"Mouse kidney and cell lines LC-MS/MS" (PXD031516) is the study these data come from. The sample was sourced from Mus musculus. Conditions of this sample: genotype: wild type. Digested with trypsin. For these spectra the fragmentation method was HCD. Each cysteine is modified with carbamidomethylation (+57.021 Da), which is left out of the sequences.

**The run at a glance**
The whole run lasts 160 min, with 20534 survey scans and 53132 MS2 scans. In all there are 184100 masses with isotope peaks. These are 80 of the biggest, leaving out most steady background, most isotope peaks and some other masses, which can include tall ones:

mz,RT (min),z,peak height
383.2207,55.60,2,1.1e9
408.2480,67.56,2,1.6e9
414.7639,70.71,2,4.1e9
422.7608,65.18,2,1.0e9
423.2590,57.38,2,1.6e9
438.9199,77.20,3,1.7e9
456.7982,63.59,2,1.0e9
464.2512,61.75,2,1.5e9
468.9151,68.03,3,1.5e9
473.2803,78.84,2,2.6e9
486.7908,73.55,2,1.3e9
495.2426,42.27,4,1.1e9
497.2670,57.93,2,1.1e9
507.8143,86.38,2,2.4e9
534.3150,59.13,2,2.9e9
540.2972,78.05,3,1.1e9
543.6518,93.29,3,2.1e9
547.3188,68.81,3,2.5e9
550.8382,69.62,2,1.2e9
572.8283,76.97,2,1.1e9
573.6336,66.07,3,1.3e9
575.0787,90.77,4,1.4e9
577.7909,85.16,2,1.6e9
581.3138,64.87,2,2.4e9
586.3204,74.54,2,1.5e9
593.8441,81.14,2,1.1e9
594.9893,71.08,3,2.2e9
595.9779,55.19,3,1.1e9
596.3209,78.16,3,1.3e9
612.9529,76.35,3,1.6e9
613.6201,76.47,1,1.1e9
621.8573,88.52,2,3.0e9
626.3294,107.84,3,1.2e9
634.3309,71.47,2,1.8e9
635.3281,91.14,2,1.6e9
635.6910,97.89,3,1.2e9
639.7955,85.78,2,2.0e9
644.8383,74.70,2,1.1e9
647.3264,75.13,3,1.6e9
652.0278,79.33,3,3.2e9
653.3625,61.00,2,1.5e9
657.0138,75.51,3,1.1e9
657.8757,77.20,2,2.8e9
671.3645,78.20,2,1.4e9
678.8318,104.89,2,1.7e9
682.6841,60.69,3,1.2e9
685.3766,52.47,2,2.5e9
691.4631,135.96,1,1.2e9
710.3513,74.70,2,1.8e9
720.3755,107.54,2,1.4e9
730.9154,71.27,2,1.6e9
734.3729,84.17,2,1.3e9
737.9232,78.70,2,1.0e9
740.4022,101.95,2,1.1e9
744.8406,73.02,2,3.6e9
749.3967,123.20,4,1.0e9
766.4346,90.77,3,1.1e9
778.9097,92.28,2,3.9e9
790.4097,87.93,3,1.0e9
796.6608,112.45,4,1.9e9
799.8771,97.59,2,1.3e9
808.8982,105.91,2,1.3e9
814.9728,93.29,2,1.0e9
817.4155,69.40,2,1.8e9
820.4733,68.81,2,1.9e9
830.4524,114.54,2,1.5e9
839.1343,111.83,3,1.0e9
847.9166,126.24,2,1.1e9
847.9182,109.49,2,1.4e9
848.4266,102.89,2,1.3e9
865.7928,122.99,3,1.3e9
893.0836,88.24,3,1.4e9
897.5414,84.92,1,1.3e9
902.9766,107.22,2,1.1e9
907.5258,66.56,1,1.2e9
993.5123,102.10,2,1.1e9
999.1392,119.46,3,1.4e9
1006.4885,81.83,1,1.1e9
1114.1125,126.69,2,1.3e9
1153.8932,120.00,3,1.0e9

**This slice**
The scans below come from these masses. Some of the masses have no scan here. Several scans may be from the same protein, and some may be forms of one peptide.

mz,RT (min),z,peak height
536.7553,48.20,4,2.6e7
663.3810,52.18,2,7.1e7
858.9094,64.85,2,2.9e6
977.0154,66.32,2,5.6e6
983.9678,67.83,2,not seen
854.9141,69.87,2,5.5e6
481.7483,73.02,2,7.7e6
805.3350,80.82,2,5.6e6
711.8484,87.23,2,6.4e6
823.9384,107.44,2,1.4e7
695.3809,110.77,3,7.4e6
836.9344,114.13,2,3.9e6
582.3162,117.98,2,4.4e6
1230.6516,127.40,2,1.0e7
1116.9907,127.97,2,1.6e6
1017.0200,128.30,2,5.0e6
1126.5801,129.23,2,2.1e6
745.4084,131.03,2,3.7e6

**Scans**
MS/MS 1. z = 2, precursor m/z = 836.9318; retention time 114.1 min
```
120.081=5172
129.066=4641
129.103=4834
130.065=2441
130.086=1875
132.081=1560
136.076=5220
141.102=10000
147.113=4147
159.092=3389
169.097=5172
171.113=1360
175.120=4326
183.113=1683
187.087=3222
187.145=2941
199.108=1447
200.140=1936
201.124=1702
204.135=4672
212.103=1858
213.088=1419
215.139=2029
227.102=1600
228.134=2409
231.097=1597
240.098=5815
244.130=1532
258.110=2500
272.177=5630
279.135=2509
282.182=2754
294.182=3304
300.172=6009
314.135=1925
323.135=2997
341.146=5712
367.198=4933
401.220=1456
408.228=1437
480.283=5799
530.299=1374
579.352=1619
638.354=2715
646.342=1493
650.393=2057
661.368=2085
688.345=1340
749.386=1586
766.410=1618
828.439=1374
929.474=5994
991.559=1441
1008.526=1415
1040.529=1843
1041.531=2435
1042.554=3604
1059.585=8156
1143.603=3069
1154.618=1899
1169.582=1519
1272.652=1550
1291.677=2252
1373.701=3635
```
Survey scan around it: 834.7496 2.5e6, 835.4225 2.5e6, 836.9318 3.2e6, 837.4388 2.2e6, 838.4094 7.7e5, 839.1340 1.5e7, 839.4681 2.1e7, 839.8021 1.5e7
Peak labels: 147.113 -> y1, 294.182 -> y2, 480.283 -> y4, 638.354 -> y6, 766.410 -> y7, 929.474 -> y8, 1042.554 -> y9, 1143.603 -> y10, 1272.652 -> y11, 1373.701 -> y12, 300.172 -> b2, 401.220 -> b3, 129.103 -> y1-18, 130.086 -> y1-17, 749.386 -> y7-17, 272.177 -> a2, 120.081 -> imm(F), 136.076 -> imm(Y), 159.092 -> imm(W)
Matches: {"LWTETIYQSASVFK": "almost certain, 99%"}
Probable co-eluting peptide: EQTLGPEHPAVAATLNNLAVLYGK, 3+, precursor 836.12. Ions: 204.135 -> y2, 258.110 -> b2, 367.198 -> y3, 579.352 -> y5, 650.393 -> y6, 991.559 -> y9

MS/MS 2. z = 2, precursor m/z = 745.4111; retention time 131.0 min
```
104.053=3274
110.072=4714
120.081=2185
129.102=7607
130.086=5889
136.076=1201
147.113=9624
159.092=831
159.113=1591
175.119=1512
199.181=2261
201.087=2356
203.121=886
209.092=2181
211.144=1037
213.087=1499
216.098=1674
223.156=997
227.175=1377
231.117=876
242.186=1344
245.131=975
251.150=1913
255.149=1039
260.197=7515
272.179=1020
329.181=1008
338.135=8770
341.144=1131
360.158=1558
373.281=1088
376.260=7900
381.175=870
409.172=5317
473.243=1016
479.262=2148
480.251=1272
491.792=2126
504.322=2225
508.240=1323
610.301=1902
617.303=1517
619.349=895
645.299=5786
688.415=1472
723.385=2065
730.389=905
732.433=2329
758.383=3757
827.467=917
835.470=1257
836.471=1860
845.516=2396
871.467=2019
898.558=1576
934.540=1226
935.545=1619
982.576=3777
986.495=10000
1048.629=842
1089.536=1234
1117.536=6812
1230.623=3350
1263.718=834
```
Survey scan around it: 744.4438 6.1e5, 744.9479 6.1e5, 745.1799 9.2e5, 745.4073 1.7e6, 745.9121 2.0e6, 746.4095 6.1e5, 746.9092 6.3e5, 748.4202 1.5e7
Peak labels: 147.113 -> y1, 260.197 -> y2, 373.281 -> y3, 504.322 -> y4, 619.349 -> y5, 732.433 -> y6, 845.516 -> y7, 982.576 -> y8, 491.792 -> y8^2, 209.092 -> b2, 338.135 -> b3, 409.172 -> b4, 508.240 -> b5, 645.299 -> b6, 758.383 -> b7, 871.467 -> b8, 986.495 -> b9, 1117.536 -> b10, 1230.623 -> b11, 129.102 -> y1-18, 130.086 -> y1-17, 242.186 -> y2-18, 1263.718 -> y11-18, 381.175 -> a4, 617.303 -> a6, 730.389 -> a7, 1089.536 -> a10, 199.181 -> int. LL-28, 201.087 -> int. EA, 223.156 -> int. HL-28, 227.175 -> int. LL, 245.131 -> int. MI, 251.150 -> int. HL, 360.158 -> int. LDM, 473.243 -> int. LLDM, 479.262 -> int. HLLD, 104.053 -> imm(M), 110.072 -> imm(H)
Matches: {"[Gln->pyro-Glu]-QPEAVHLLDMILK": "almost certain, 99%"}

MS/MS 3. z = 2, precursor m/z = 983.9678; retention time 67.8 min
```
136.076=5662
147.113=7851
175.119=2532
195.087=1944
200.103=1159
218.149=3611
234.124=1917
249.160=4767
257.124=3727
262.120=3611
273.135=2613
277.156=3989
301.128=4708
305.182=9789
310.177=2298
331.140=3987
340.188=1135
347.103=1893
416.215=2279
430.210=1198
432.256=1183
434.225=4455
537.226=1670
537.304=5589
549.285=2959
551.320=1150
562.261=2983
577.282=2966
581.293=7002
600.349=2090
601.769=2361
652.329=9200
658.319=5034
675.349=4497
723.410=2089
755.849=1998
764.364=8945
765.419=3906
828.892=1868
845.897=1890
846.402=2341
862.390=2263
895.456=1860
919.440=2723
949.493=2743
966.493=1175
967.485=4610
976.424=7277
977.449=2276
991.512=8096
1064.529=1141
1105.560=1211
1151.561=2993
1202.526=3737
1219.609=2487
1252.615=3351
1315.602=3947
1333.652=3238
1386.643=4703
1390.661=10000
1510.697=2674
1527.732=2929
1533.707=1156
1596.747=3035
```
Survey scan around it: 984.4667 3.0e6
Peak labels: 147.113 -> y1, 218.149 -> y2, 305.182 -> y3, 434.225 -> y4, 581.293 -> y5, 652.329 -> y6, 765.419 -> y7, 991.512 -> y9, 1105.560 -> y10, 1219.609 -> y11, 1333.652 -> y12, 1390.661 -> y13, 1527.732 -> y14, 764.364 -> y14^2, 845.897 -> y15^2, 277.156 -> b2, 577.282 -> b4, 862.390 -> b7, 976.424 -> b8, 1202.526 -> b10, 601.769 -> b10^2, 1315.602 -> b11, 658.319 -> b11^2, 1386.643 -> b12, 1533.707 -> b13, 416.215 -> y4-18, 1510.697 -> y14-17, 755.849 -> y14-17^2, 249.160 -> a2, 549.285 -> a4, 195.087 -> int. HG, 273.135 -> int. YH-28, 301.128 -> int. YH, 340.188 -> int. PEL, 136.076 -> imm(Y), 846.402 -> y15^2 M+1
Matches: {"YLYHGNNNPELAFESAK": "almost certain, 99%"}

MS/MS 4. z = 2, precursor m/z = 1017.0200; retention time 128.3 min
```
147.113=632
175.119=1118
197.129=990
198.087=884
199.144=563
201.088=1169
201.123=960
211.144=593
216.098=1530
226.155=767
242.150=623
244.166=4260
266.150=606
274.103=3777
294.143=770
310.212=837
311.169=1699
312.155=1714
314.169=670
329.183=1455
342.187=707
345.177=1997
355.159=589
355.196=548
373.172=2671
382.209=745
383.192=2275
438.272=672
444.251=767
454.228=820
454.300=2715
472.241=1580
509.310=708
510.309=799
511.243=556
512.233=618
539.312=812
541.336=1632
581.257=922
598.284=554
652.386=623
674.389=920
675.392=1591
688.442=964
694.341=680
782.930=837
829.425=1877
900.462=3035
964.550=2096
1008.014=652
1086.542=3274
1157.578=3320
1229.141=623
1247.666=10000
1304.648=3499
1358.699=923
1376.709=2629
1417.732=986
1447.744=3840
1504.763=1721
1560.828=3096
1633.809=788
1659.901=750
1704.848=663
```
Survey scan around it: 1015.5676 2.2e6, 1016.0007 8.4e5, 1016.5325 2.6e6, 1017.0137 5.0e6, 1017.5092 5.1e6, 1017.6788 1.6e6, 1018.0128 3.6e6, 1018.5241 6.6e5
Peak labels: 147.113 -> y1, 244.166 -> y2, 454.300 -> y4, 541.336 -> y5, 829.425 -> y7, 900.462 -> y8, 1086.542 -> y9, 1157.578 -> y10, 1304.648 -> y11, 1417.732 -> y12, 1504.763 -> y13, 1633.809 -> y14, 1704.848 -> y15, 216.098 -> b2, 329.183 -> b3, 226.155 -> y2-18, 198.087 -> b2-18, 311.169 -> b3-18, 312.155 -> b3-17, 382.209 -> b4-18, 383.192 -> b4-17, 512.233 -> b5-17, 598.284 -> b6-18, 1008.014 -> precursor-18^2, 201.088 -> int. AE, 201.123 -> int. SL, 211.144 -> int. PL, 314.169 -> int. LAE
Matches: {"QSLAESLFAWACQSPLPK": "highly likely, 90%"}

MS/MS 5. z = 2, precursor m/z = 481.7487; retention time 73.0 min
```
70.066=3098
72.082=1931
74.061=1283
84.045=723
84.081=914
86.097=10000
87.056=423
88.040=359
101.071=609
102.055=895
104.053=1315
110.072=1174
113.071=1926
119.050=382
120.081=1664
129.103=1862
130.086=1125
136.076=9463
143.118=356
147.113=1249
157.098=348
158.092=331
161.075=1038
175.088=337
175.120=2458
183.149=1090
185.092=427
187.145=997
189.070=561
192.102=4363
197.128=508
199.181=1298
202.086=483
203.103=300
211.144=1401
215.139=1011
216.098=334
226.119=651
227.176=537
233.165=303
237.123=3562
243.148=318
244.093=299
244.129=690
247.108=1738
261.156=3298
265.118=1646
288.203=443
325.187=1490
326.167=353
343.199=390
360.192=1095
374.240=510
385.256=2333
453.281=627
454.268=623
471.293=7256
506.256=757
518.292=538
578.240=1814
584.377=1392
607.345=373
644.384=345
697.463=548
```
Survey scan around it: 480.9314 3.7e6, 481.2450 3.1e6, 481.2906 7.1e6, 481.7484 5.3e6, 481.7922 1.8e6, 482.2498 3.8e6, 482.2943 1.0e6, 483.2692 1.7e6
Peak labels: none made
Matches: none found

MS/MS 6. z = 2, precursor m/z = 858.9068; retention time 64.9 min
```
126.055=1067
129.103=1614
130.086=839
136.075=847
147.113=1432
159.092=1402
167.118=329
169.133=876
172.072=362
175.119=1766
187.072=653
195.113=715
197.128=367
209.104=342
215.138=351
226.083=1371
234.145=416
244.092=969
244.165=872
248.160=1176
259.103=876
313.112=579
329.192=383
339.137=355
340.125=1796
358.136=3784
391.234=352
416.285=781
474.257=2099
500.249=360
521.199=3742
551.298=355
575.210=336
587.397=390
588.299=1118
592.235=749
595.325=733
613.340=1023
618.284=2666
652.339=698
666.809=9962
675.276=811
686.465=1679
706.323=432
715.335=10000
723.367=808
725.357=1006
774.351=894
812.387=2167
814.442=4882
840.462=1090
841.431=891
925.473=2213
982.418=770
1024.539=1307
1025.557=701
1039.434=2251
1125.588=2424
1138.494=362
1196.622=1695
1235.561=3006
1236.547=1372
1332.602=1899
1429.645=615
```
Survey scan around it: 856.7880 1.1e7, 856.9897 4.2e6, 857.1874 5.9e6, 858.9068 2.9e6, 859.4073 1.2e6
Peak labels: 147.113 -> y1, 234.145 -> y2, 982.418 -> y9, 1039.434 -> y10, 1138.494 -> y11, 1235.561 -> y12, 618.284 -> y12^2, 1332.602 -> y13, 666.809 -> y13^2, 1429.645 -> y14, 715.335 -> y14^2, 129.103 -> y1-18, 130.086 -> y1-17, 706.323 -> y14-18^2, 391.234 -> int. PPPV, 575.210 -> int. PSETC, 159.092 -> imm(W)
Matches: {"WTPPPVGPSETCSSSK": "highly likely, 90%"}

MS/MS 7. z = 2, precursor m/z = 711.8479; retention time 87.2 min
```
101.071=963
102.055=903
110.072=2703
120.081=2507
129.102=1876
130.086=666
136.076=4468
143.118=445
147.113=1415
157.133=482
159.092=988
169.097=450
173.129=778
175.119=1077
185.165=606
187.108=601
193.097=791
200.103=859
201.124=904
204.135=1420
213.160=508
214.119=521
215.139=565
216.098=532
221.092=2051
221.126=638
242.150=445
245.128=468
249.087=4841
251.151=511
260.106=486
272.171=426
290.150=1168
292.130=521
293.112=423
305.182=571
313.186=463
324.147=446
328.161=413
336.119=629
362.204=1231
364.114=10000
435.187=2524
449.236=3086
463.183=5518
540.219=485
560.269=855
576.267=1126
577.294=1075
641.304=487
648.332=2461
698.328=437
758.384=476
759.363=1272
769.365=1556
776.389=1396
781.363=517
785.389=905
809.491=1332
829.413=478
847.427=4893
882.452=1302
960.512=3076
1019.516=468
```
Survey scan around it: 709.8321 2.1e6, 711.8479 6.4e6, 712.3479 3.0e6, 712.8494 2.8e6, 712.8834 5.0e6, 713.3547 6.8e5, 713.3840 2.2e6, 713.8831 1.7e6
Peak labels: 147.113 -> y1, 204.135 -> y2, 305.182 -> y3, 362.204 -> y4, 449.236 -> y5, 577.294 -> y6, 648.332 -> y7, 776.389 -> y8, 847.427 -> y9, 960.512 -> y10, 249.087 -> b2, 364.114 -> b3, 463.183 -> b4, 576.267 -> b5, 129.102 -> y1-18, 130.086 -> y1-17, 187.108 -> y2-17, 560.269 -> y6-17, 758.384 -> y8-18, 759.363 -> y8-17, 829.413 -> y9-18, 221.092 -> a2, 336.119 -> a3, 435.187 -> a4, 185.165 -> int. VI-28, 200.103 -> int. AQ, 213.160 -> int. VI, 216.098 -> int. QS, 313.186 -> int. IAQ, 328.161 -> int. QAQ, 101.071 -> imm(Q), 136.076 -> imm(Y)
Matches: {"[Formyl]-GYDVIAQAQSGTGK": "highly likely, 90%"}

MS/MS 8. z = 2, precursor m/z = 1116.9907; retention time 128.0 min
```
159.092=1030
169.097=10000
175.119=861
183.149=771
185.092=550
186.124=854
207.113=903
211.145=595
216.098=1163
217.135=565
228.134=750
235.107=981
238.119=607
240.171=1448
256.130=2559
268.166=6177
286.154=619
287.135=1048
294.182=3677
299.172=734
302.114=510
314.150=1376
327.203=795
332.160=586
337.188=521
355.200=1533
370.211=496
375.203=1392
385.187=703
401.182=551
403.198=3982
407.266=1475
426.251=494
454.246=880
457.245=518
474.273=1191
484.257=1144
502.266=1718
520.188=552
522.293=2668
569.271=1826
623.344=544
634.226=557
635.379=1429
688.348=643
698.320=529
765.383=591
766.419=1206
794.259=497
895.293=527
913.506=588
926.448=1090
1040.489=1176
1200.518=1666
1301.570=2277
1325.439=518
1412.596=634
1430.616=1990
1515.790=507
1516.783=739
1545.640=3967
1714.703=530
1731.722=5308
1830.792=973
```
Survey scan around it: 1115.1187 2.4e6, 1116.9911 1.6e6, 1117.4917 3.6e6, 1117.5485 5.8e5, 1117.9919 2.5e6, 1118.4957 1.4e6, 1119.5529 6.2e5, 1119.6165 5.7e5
Peak labels: 294.182 -> y2, 407.266 -> y3, 522.293 -> y4, 635.379 -> y5, 766.419 -> y6, 926.448 -> y7, 1040.489 -> y8, 1200.518 -> y9, 1301.570 -> y10, 1430.616 -> y11, 1545.640 -> y12, 1731.722 -> y13, 1830.792 -> y14, 235.107 -> b2, 332.160 -> b3, 403.198 -> b4, 502.266 -> b5, 688.348 -> b6, 1412.596 -> y11-18, 1714.703 -> y13-17, 314.150 -> b3-18, 385.187 -> b4-18, 484.257 -> b5-18, 207.113 -> a2, 375.203 -> a4, 474.273 -> a5, 169.097 -> int. PA, 185.092 -> int. SP, 238.119 -> int. SPA-18, 256.130 -> int. SPA, 268.166 -> int. PAV, 286.154 -> int. VW, 302.114 -> int. WD, 355.200 -> int. SPAV, 401.182 -> int. VWD, 454.246 -> int. PAVW, 520.188 -> int. CMLD, 569.271 -> int. PAVWD, 698.320 -> int. PAVWDE, 159.092 -> imm(W)
Matches: {"FSPAVWDETCNCMLDIFK": "almost certain, 99%"}

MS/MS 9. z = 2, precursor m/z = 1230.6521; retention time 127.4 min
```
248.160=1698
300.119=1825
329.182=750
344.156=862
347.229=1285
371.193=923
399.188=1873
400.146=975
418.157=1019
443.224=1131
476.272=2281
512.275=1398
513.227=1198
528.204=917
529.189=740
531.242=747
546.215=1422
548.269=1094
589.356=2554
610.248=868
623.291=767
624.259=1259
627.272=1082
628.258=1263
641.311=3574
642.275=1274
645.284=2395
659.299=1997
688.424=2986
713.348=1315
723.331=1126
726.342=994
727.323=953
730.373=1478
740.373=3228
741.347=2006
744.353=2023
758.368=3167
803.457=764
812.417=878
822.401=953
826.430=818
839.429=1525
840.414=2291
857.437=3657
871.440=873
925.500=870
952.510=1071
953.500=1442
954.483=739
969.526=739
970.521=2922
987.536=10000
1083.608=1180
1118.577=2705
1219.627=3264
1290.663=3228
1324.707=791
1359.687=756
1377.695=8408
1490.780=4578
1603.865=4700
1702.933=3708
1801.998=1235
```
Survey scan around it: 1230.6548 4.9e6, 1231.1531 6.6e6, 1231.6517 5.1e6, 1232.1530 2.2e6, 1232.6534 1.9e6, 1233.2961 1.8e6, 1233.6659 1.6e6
Peak labels: 248.160 -> y2, 347.229 -> y3, 476.272 -> y4, 589.356 -> y5, 688.424 -> y6, 803.457 -> y7, 987.536 -> y9, 1118.577 -> y10, 1219.627 -> y11, 1290.663 -> y12, 1377.695 -> y13, 1490.780 -> y14, 1603.865 -> y15, 1702.933 -> y16, 1801.998 -> y17, 531.242 -> b5, 659.299 -> b6, 758.368 -> b7, 857.437 -> b8, 970.521 -> b9, 1083.608 -> b10, 969.526 -> y9-18, 1359.687 -> y13-18, 513.227 -> b5-18, 642.275 -> b6-17, 741.347 -> b7-17, 839.429 -> b8-18, 840.414 -> b8-17, 952.510 -> b9-18, 953.500 -> b9-17, 1324.707 -> b13-18, 730.373 -> a7, 300.119 -> int. PSD, 329.182 -> int. TQV, 344.156 -> int. NTQ, 399.188 -> int. PSDV, 418.157 -> int. N[Deamidated]SNT, 443.224 -> int. NTQV, 512.275 -> int. PSDVL, 641.311 -> int. PSDVLE
Matches: {"LN[Deamidated]SNTQVVLLSATMPSDVLEVTK": "about even, 60%", "LNSN[Deamidated]TQVVLLSATMPSDVLEVTK": "less likely, 35%"}

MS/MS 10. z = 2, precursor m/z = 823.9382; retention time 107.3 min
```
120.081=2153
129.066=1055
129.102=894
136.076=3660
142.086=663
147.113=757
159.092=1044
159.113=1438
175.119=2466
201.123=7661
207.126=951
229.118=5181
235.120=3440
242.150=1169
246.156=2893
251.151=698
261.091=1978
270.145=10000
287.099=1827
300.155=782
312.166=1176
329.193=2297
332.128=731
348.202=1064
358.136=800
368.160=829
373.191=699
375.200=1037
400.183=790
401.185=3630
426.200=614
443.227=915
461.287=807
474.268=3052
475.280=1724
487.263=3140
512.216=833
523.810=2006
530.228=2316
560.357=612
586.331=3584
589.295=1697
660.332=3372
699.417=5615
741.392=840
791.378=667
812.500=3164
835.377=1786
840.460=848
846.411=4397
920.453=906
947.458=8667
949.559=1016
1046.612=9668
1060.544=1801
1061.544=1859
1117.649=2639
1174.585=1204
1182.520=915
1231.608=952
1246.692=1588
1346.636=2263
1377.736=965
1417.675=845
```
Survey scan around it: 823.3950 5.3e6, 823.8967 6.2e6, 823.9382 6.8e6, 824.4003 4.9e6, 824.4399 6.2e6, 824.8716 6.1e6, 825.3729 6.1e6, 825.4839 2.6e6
Peak labels: 175.119 -> y1, 329.193 -> y3, 487.263 -> y5, 586.331 -> y6, 699.417 -> y7, 812.500 -> y8, 949.559 -> y9, 475.280 -> y9^2, 1046.612 -> y10, 523.810 -> y10^2, 1117.649 -> y11, 1246.692 -> y12, 1377.736 -> y13, 142.086 -> b1, 270.145 -> b2, 401.185 -> b3, 530.228 -> b4, 835.377 -> b7, 1061.544 -> b9, 312.166 -> y3-17, 512.216 -> b4-18, 242.150 -> a2, 373.191 -> a3, 207.126 -> int. PH-28, 235.120 -> int. PH, 251.151 -> int. HI, 261.091 -> int. ME, 332.128 -> int. MEA, 348.202 -> int. PHI, 461.287 -> int. PHII, 560.357 -> int. PHIIV
Matches: {"[Formyl]-LQMEAPHIIVGTPGR": "highly likely, 90%"}

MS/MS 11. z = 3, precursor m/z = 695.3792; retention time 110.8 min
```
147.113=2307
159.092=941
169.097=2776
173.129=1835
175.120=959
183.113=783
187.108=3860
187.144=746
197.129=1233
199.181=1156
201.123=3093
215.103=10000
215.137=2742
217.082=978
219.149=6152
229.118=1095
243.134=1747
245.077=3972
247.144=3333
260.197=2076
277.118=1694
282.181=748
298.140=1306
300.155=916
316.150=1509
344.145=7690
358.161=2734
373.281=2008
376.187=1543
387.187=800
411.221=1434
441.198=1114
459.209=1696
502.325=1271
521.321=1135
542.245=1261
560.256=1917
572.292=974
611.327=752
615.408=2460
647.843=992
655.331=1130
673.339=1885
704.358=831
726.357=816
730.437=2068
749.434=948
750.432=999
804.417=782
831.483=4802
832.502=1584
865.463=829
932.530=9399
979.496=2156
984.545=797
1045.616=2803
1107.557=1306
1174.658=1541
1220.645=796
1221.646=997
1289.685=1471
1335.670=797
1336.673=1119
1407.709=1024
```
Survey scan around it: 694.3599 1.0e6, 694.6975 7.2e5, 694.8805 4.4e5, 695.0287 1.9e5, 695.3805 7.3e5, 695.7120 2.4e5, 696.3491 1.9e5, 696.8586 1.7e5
Peak labels: 175.120 -> y1, 647.843 -> y11^2, 282.181 -> b3
Matches: {"LPAYFVVPTPLPEDDVRR": "about even, 60%", "none of these": "about even, 40%"}

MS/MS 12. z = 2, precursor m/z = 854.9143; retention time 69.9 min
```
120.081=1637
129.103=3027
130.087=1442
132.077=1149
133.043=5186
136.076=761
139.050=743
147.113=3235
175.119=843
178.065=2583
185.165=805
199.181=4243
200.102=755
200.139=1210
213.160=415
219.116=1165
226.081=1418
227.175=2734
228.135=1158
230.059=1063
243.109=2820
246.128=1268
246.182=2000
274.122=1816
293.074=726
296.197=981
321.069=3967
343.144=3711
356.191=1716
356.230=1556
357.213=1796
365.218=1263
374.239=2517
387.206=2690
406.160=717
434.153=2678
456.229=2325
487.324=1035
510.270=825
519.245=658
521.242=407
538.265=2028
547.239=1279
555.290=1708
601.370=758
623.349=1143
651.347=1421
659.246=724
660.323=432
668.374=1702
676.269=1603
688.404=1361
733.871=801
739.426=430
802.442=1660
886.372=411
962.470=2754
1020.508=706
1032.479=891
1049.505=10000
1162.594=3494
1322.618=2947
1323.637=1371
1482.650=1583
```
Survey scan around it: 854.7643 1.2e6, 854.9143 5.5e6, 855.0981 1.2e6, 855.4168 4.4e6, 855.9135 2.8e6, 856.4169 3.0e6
Peak labels: 147.113 -> y1, 246.182 -> y2, 374.239 -> y3, 487.324 -> y4, 601.370 -> y5, 688.404 -> y6, 802.442 -> y7, 962.470 -> y8, 1049.505 -> y9, 1162.594 -> y10, 1322.618 -> y11, 1482.650 -> y12, 227.175 -> b2, 387.206 -> b3, 547.239 -> b4, 660.323 -> b5, 129.103 -> y1-18, 130.087 -> y1-17, 356.230 -> y3-18, 357.213 -> y3-17, 1032.479 -> y9-17, 199.181 -> a2, 519.245 -> a4, 200.139 -> int. NI-28, 228.135 -> int. NI, 246.128 -> int. LC-28, 274.122 -> int. LC, 293.074 -> int. CC-28, 321.069 -> int. CC, 356.191 -> int. NIQ, 434.153 -> int. LCC, 133.043 -> imm(C(cam))
Matches: {"ILCCISCNSNIQVK": "almost certain, 99%"}

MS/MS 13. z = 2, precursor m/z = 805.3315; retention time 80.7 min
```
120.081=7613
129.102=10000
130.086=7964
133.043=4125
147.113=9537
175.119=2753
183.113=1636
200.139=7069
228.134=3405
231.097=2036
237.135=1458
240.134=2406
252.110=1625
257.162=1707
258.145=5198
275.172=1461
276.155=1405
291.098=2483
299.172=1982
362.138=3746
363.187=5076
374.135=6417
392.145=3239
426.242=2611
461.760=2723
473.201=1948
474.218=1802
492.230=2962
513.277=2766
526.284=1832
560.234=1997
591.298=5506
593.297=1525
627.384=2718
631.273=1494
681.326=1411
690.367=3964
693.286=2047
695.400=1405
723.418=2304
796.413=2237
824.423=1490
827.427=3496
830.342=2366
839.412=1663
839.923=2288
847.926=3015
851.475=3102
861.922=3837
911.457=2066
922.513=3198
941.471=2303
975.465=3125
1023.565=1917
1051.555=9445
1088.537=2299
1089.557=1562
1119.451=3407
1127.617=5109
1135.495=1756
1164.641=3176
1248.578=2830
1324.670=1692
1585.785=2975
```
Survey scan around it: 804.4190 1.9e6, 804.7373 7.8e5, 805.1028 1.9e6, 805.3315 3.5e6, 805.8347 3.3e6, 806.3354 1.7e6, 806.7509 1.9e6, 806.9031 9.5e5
Peak labels: 147.113 -> y1, 275.172 -> y2, 693.286 -> y6, 830.342 -> y7, 1119.451 -> y10, 560.234 -> y10^2, 291.098 -> b2, 392.145 -> b3, 129.102 -> y1-18, 130.086 -> y1-17, 257.162 -> y2-18, 258.145 -> y2-17, 374.135 -> b3-18, 473.201 -> b4-18, 631.273 -> b6-18, 120.081 -> imm(F)
Matches: {"[Formyl]-DFTVSAMHGDMDQK": "more likely than not, 80%", "none of these": "less likely, 20%"}

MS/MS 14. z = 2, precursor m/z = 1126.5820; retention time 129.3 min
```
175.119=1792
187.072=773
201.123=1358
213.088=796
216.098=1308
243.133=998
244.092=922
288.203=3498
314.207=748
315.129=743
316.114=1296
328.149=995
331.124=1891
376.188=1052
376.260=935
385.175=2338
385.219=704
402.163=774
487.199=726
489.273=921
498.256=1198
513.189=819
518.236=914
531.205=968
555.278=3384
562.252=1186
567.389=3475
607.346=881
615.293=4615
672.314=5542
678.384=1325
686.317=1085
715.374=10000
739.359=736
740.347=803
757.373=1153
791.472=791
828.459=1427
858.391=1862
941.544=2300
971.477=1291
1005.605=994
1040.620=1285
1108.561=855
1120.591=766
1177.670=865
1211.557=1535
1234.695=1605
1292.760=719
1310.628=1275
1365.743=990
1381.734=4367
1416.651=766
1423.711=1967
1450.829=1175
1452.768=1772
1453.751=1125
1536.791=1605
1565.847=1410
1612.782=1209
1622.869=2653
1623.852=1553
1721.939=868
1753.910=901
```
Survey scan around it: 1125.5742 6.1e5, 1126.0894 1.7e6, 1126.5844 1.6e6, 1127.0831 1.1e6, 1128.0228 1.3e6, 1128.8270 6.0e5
Peak labels: 607.346 -> y5, 678.384 -> y6, 791.472 -> y7, 1005.605 -> y9, 1292.760 -> y12, 1450.829 -> y14, 1565.847 -> y15, 1622.869 -> y16, 1721.939 -> y17, 385.175 -> b4-17, 615.293 -> b13-18^2
Matches: {"SKDAEVGDGTTSVTLLAAEFLK": "highly likely, 90%"}

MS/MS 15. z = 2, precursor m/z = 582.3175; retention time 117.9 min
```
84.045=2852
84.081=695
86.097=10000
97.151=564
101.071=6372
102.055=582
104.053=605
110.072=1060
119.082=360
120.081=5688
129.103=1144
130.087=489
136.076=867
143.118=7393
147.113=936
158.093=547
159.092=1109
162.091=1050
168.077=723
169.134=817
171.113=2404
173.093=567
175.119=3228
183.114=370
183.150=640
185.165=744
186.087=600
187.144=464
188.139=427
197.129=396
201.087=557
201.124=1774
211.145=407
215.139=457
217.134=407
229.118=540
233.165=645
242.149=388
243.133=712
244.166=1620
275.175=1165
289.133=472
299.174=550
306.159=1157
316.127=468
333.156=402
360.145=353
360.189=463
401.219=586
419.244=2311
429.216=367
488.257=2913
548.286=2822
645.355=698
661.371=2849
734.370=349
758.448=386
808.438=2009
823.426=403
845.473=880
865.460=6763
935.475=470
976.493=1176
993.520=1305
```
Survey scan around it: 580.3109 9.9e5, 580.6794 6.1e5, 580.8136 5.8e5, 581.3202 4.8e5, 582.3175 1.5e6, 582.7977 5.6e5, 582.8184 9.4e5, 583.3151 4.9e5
Peak labels: 175.119 -> y1, 306.159 -> y2, 419.244 -> y3, 548.286 -> y4, 661.371 -> y5, 808.438 -> y6, 865.460 -> y7, 993.520 -> y8, 171.113 -> b2, 299.174 -> b3, 158.093 -> y1-17, 289.133 -> y2-17, 976.493 -> y8-17, 488.257 -> y8-18^2, 143.118 -> a2, 186.087 -> int. QG, 215.139 -> int. LE-28, 242.149 -> int. LQ, 243.133 -> int. LE, 333.156 -> int. QGF, 84.045 -> imm(E-18), 86.097 -> imm(L/I), 101.071 -> imm(Q), 102.055 -> imm(E), 104.053 -> imm(M), 120.081 -> imm(F)
Matches: {"GLQGFLELMR": "almost certain, 99%"}

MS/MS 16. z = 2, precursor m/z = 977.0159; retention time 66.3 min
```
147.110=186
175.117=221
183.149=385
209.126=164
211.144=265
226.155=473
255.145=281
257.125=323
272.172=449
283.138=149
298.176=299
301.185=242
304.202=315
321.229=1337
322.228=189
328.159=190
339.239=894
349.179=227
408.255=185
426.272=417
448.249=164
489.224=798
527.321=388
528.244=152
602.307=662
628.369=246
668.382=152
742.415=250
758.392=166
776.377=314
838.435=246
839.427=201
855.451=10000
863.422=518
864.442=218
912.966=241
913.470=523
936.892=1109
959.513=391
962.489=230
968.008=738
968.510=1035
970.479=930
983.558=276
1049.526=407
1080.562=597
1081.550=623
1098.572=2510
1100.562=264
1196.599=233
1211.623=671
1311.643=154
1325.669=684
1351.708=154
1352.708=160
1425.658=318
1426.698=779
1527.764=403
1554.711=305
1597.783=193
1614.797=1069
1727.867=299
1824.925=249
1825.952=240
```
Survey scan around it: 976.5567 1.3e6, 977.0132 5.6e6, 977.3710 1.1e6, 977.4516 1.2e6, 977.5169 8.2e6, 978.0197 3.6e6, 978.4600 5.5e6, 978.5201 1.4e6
Peak labels: 175.117 -> y1, 272.172 -> y2, 489.224 -> y4, 602.307 -> y5, 758.392 -> y7, 855.451 -> y8, 970.479 -> y9, 1211.623 -> y11, 1325.669 -> y12, 1426.698 -> y13, 1527.764 -> y14, 1614.797 -> y15, 1727.867 -> y16, 864.442 -> y16^2, 1824.925 -> y17, 912.966 -> y17^2, 226.155 -> b2, 339.239 -> b3, 426.272 -> b4, 527.321 -> b5, 628.369 -> b6, 742.415 -> b7, 983.558 -> b9, 1098.572 -> b10, 1351.708 -> b13, 255.145 -> y2-17, 838.435 -> y8-17, 1597.783 -> y15-17, 209.126 -> b2-17, 321.229 -> b3-18, 408.255 -> b4-18, 1080.562 -> b10-18, 1081.550 -> b10-17, 968.008 -> precursor-18^2, 968.510 -> precursor-17^2, 183.149 -> int. PI-28, 211.144 -> int. PI, 298.176 -> int. PIS, 913.470 -> y17^2 M+1, 1352.708 -> b13 M+1
Matches: {"KPISTTNLQDPGVLGCPR": "almost certain, 99%"}
Probable co-eluting peptide: AANAAENDFSVSQAEVSSR, 2+, precursor 976.95. Ions: 257.125 -> b3, 448.249 -> y4, 528.244 -> b6, 863.422 -> y8, 962.489 -> y9, 1049.526 -> y10, 1196.599 -> y11, 1425.658 -> y13, 1554.711 -> y14

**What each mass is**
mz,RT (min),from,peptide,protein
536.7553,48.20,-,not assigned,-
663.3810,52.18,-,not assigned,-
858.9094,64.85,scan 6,WTPPPVGPSETCSSSK,Sec14l1
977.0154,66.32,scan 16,KPISTTNLQDPGVLGCPR,Nup205
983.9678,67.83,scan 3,YLYHGNNNPELAFESAK,Nup205
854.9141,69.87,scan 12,ILCCISCNSNIQVK,Nup205
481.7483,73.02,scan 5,not assigned,-
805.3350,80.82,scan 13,[Formyl]-DFTVSAMHGDMDQK (uncertain),"Eif4a1, if the peptide is right"
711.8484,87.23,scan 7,[Formyl]-GYDVIAQAQSGTGK,Eif4a1 (or a close relative)
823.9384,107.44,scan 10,[Formyl]-LQMEAPHIIVGTPGR,Eif4a1
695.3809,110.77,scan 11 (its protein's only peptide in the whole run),LPAYFVVPTPLPEDDVRR (uncertain),"Mtmr12, if the peptide is right (rests on one peptide)"
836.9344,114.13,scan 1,LWTETIYQSASVFK,Sec14l1
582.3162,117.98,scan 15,GLQGFLELMR,"Krt80 (or a close relative), a contaminant"
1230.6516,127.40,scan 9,LN[Deamidated]SNTQVVLLSATMPSDVLEVTK (site uncertain),Eif4a1
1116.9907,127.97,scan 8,FSPAVWDETCNCMLDIFK,Arfgef2
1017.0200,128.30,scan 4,QSLAESLFAWACQSPLPK,Nup205
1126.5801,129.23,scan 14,SKDAEVGDGTTSVTLLAAEFLK,a variant or close relative of Cct7
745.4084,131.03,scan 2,[Gln->pyro-Glu]-QPEAVHLLDMILK,Nup205

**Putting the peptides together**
- Scans 1 and 6: 2 peptides of SEC14-like protein 1 (Sec14l1, A8Y5H7). These scans cover residues 181-196 and 519-532 of its 715 residues.
- Scans 2, 3, 4, 12 and 16: 5 peptides of MKIAA0225 protein (Nup205, Q6ZQG1). These scans cover residues 91-103, 285-302, 961-991 and 1072-1089 of its 2067 residues.
- Scans 7, 9 and 10: 3 peptides of Eukaryotic initiation factor 4A-I (Eif4a1, P60843). These scans cover residues 69-82, 147-161 and 203-225 of its 406 residues. 1 of the peptides could also come from a close relative. Scan 13 may belong here too.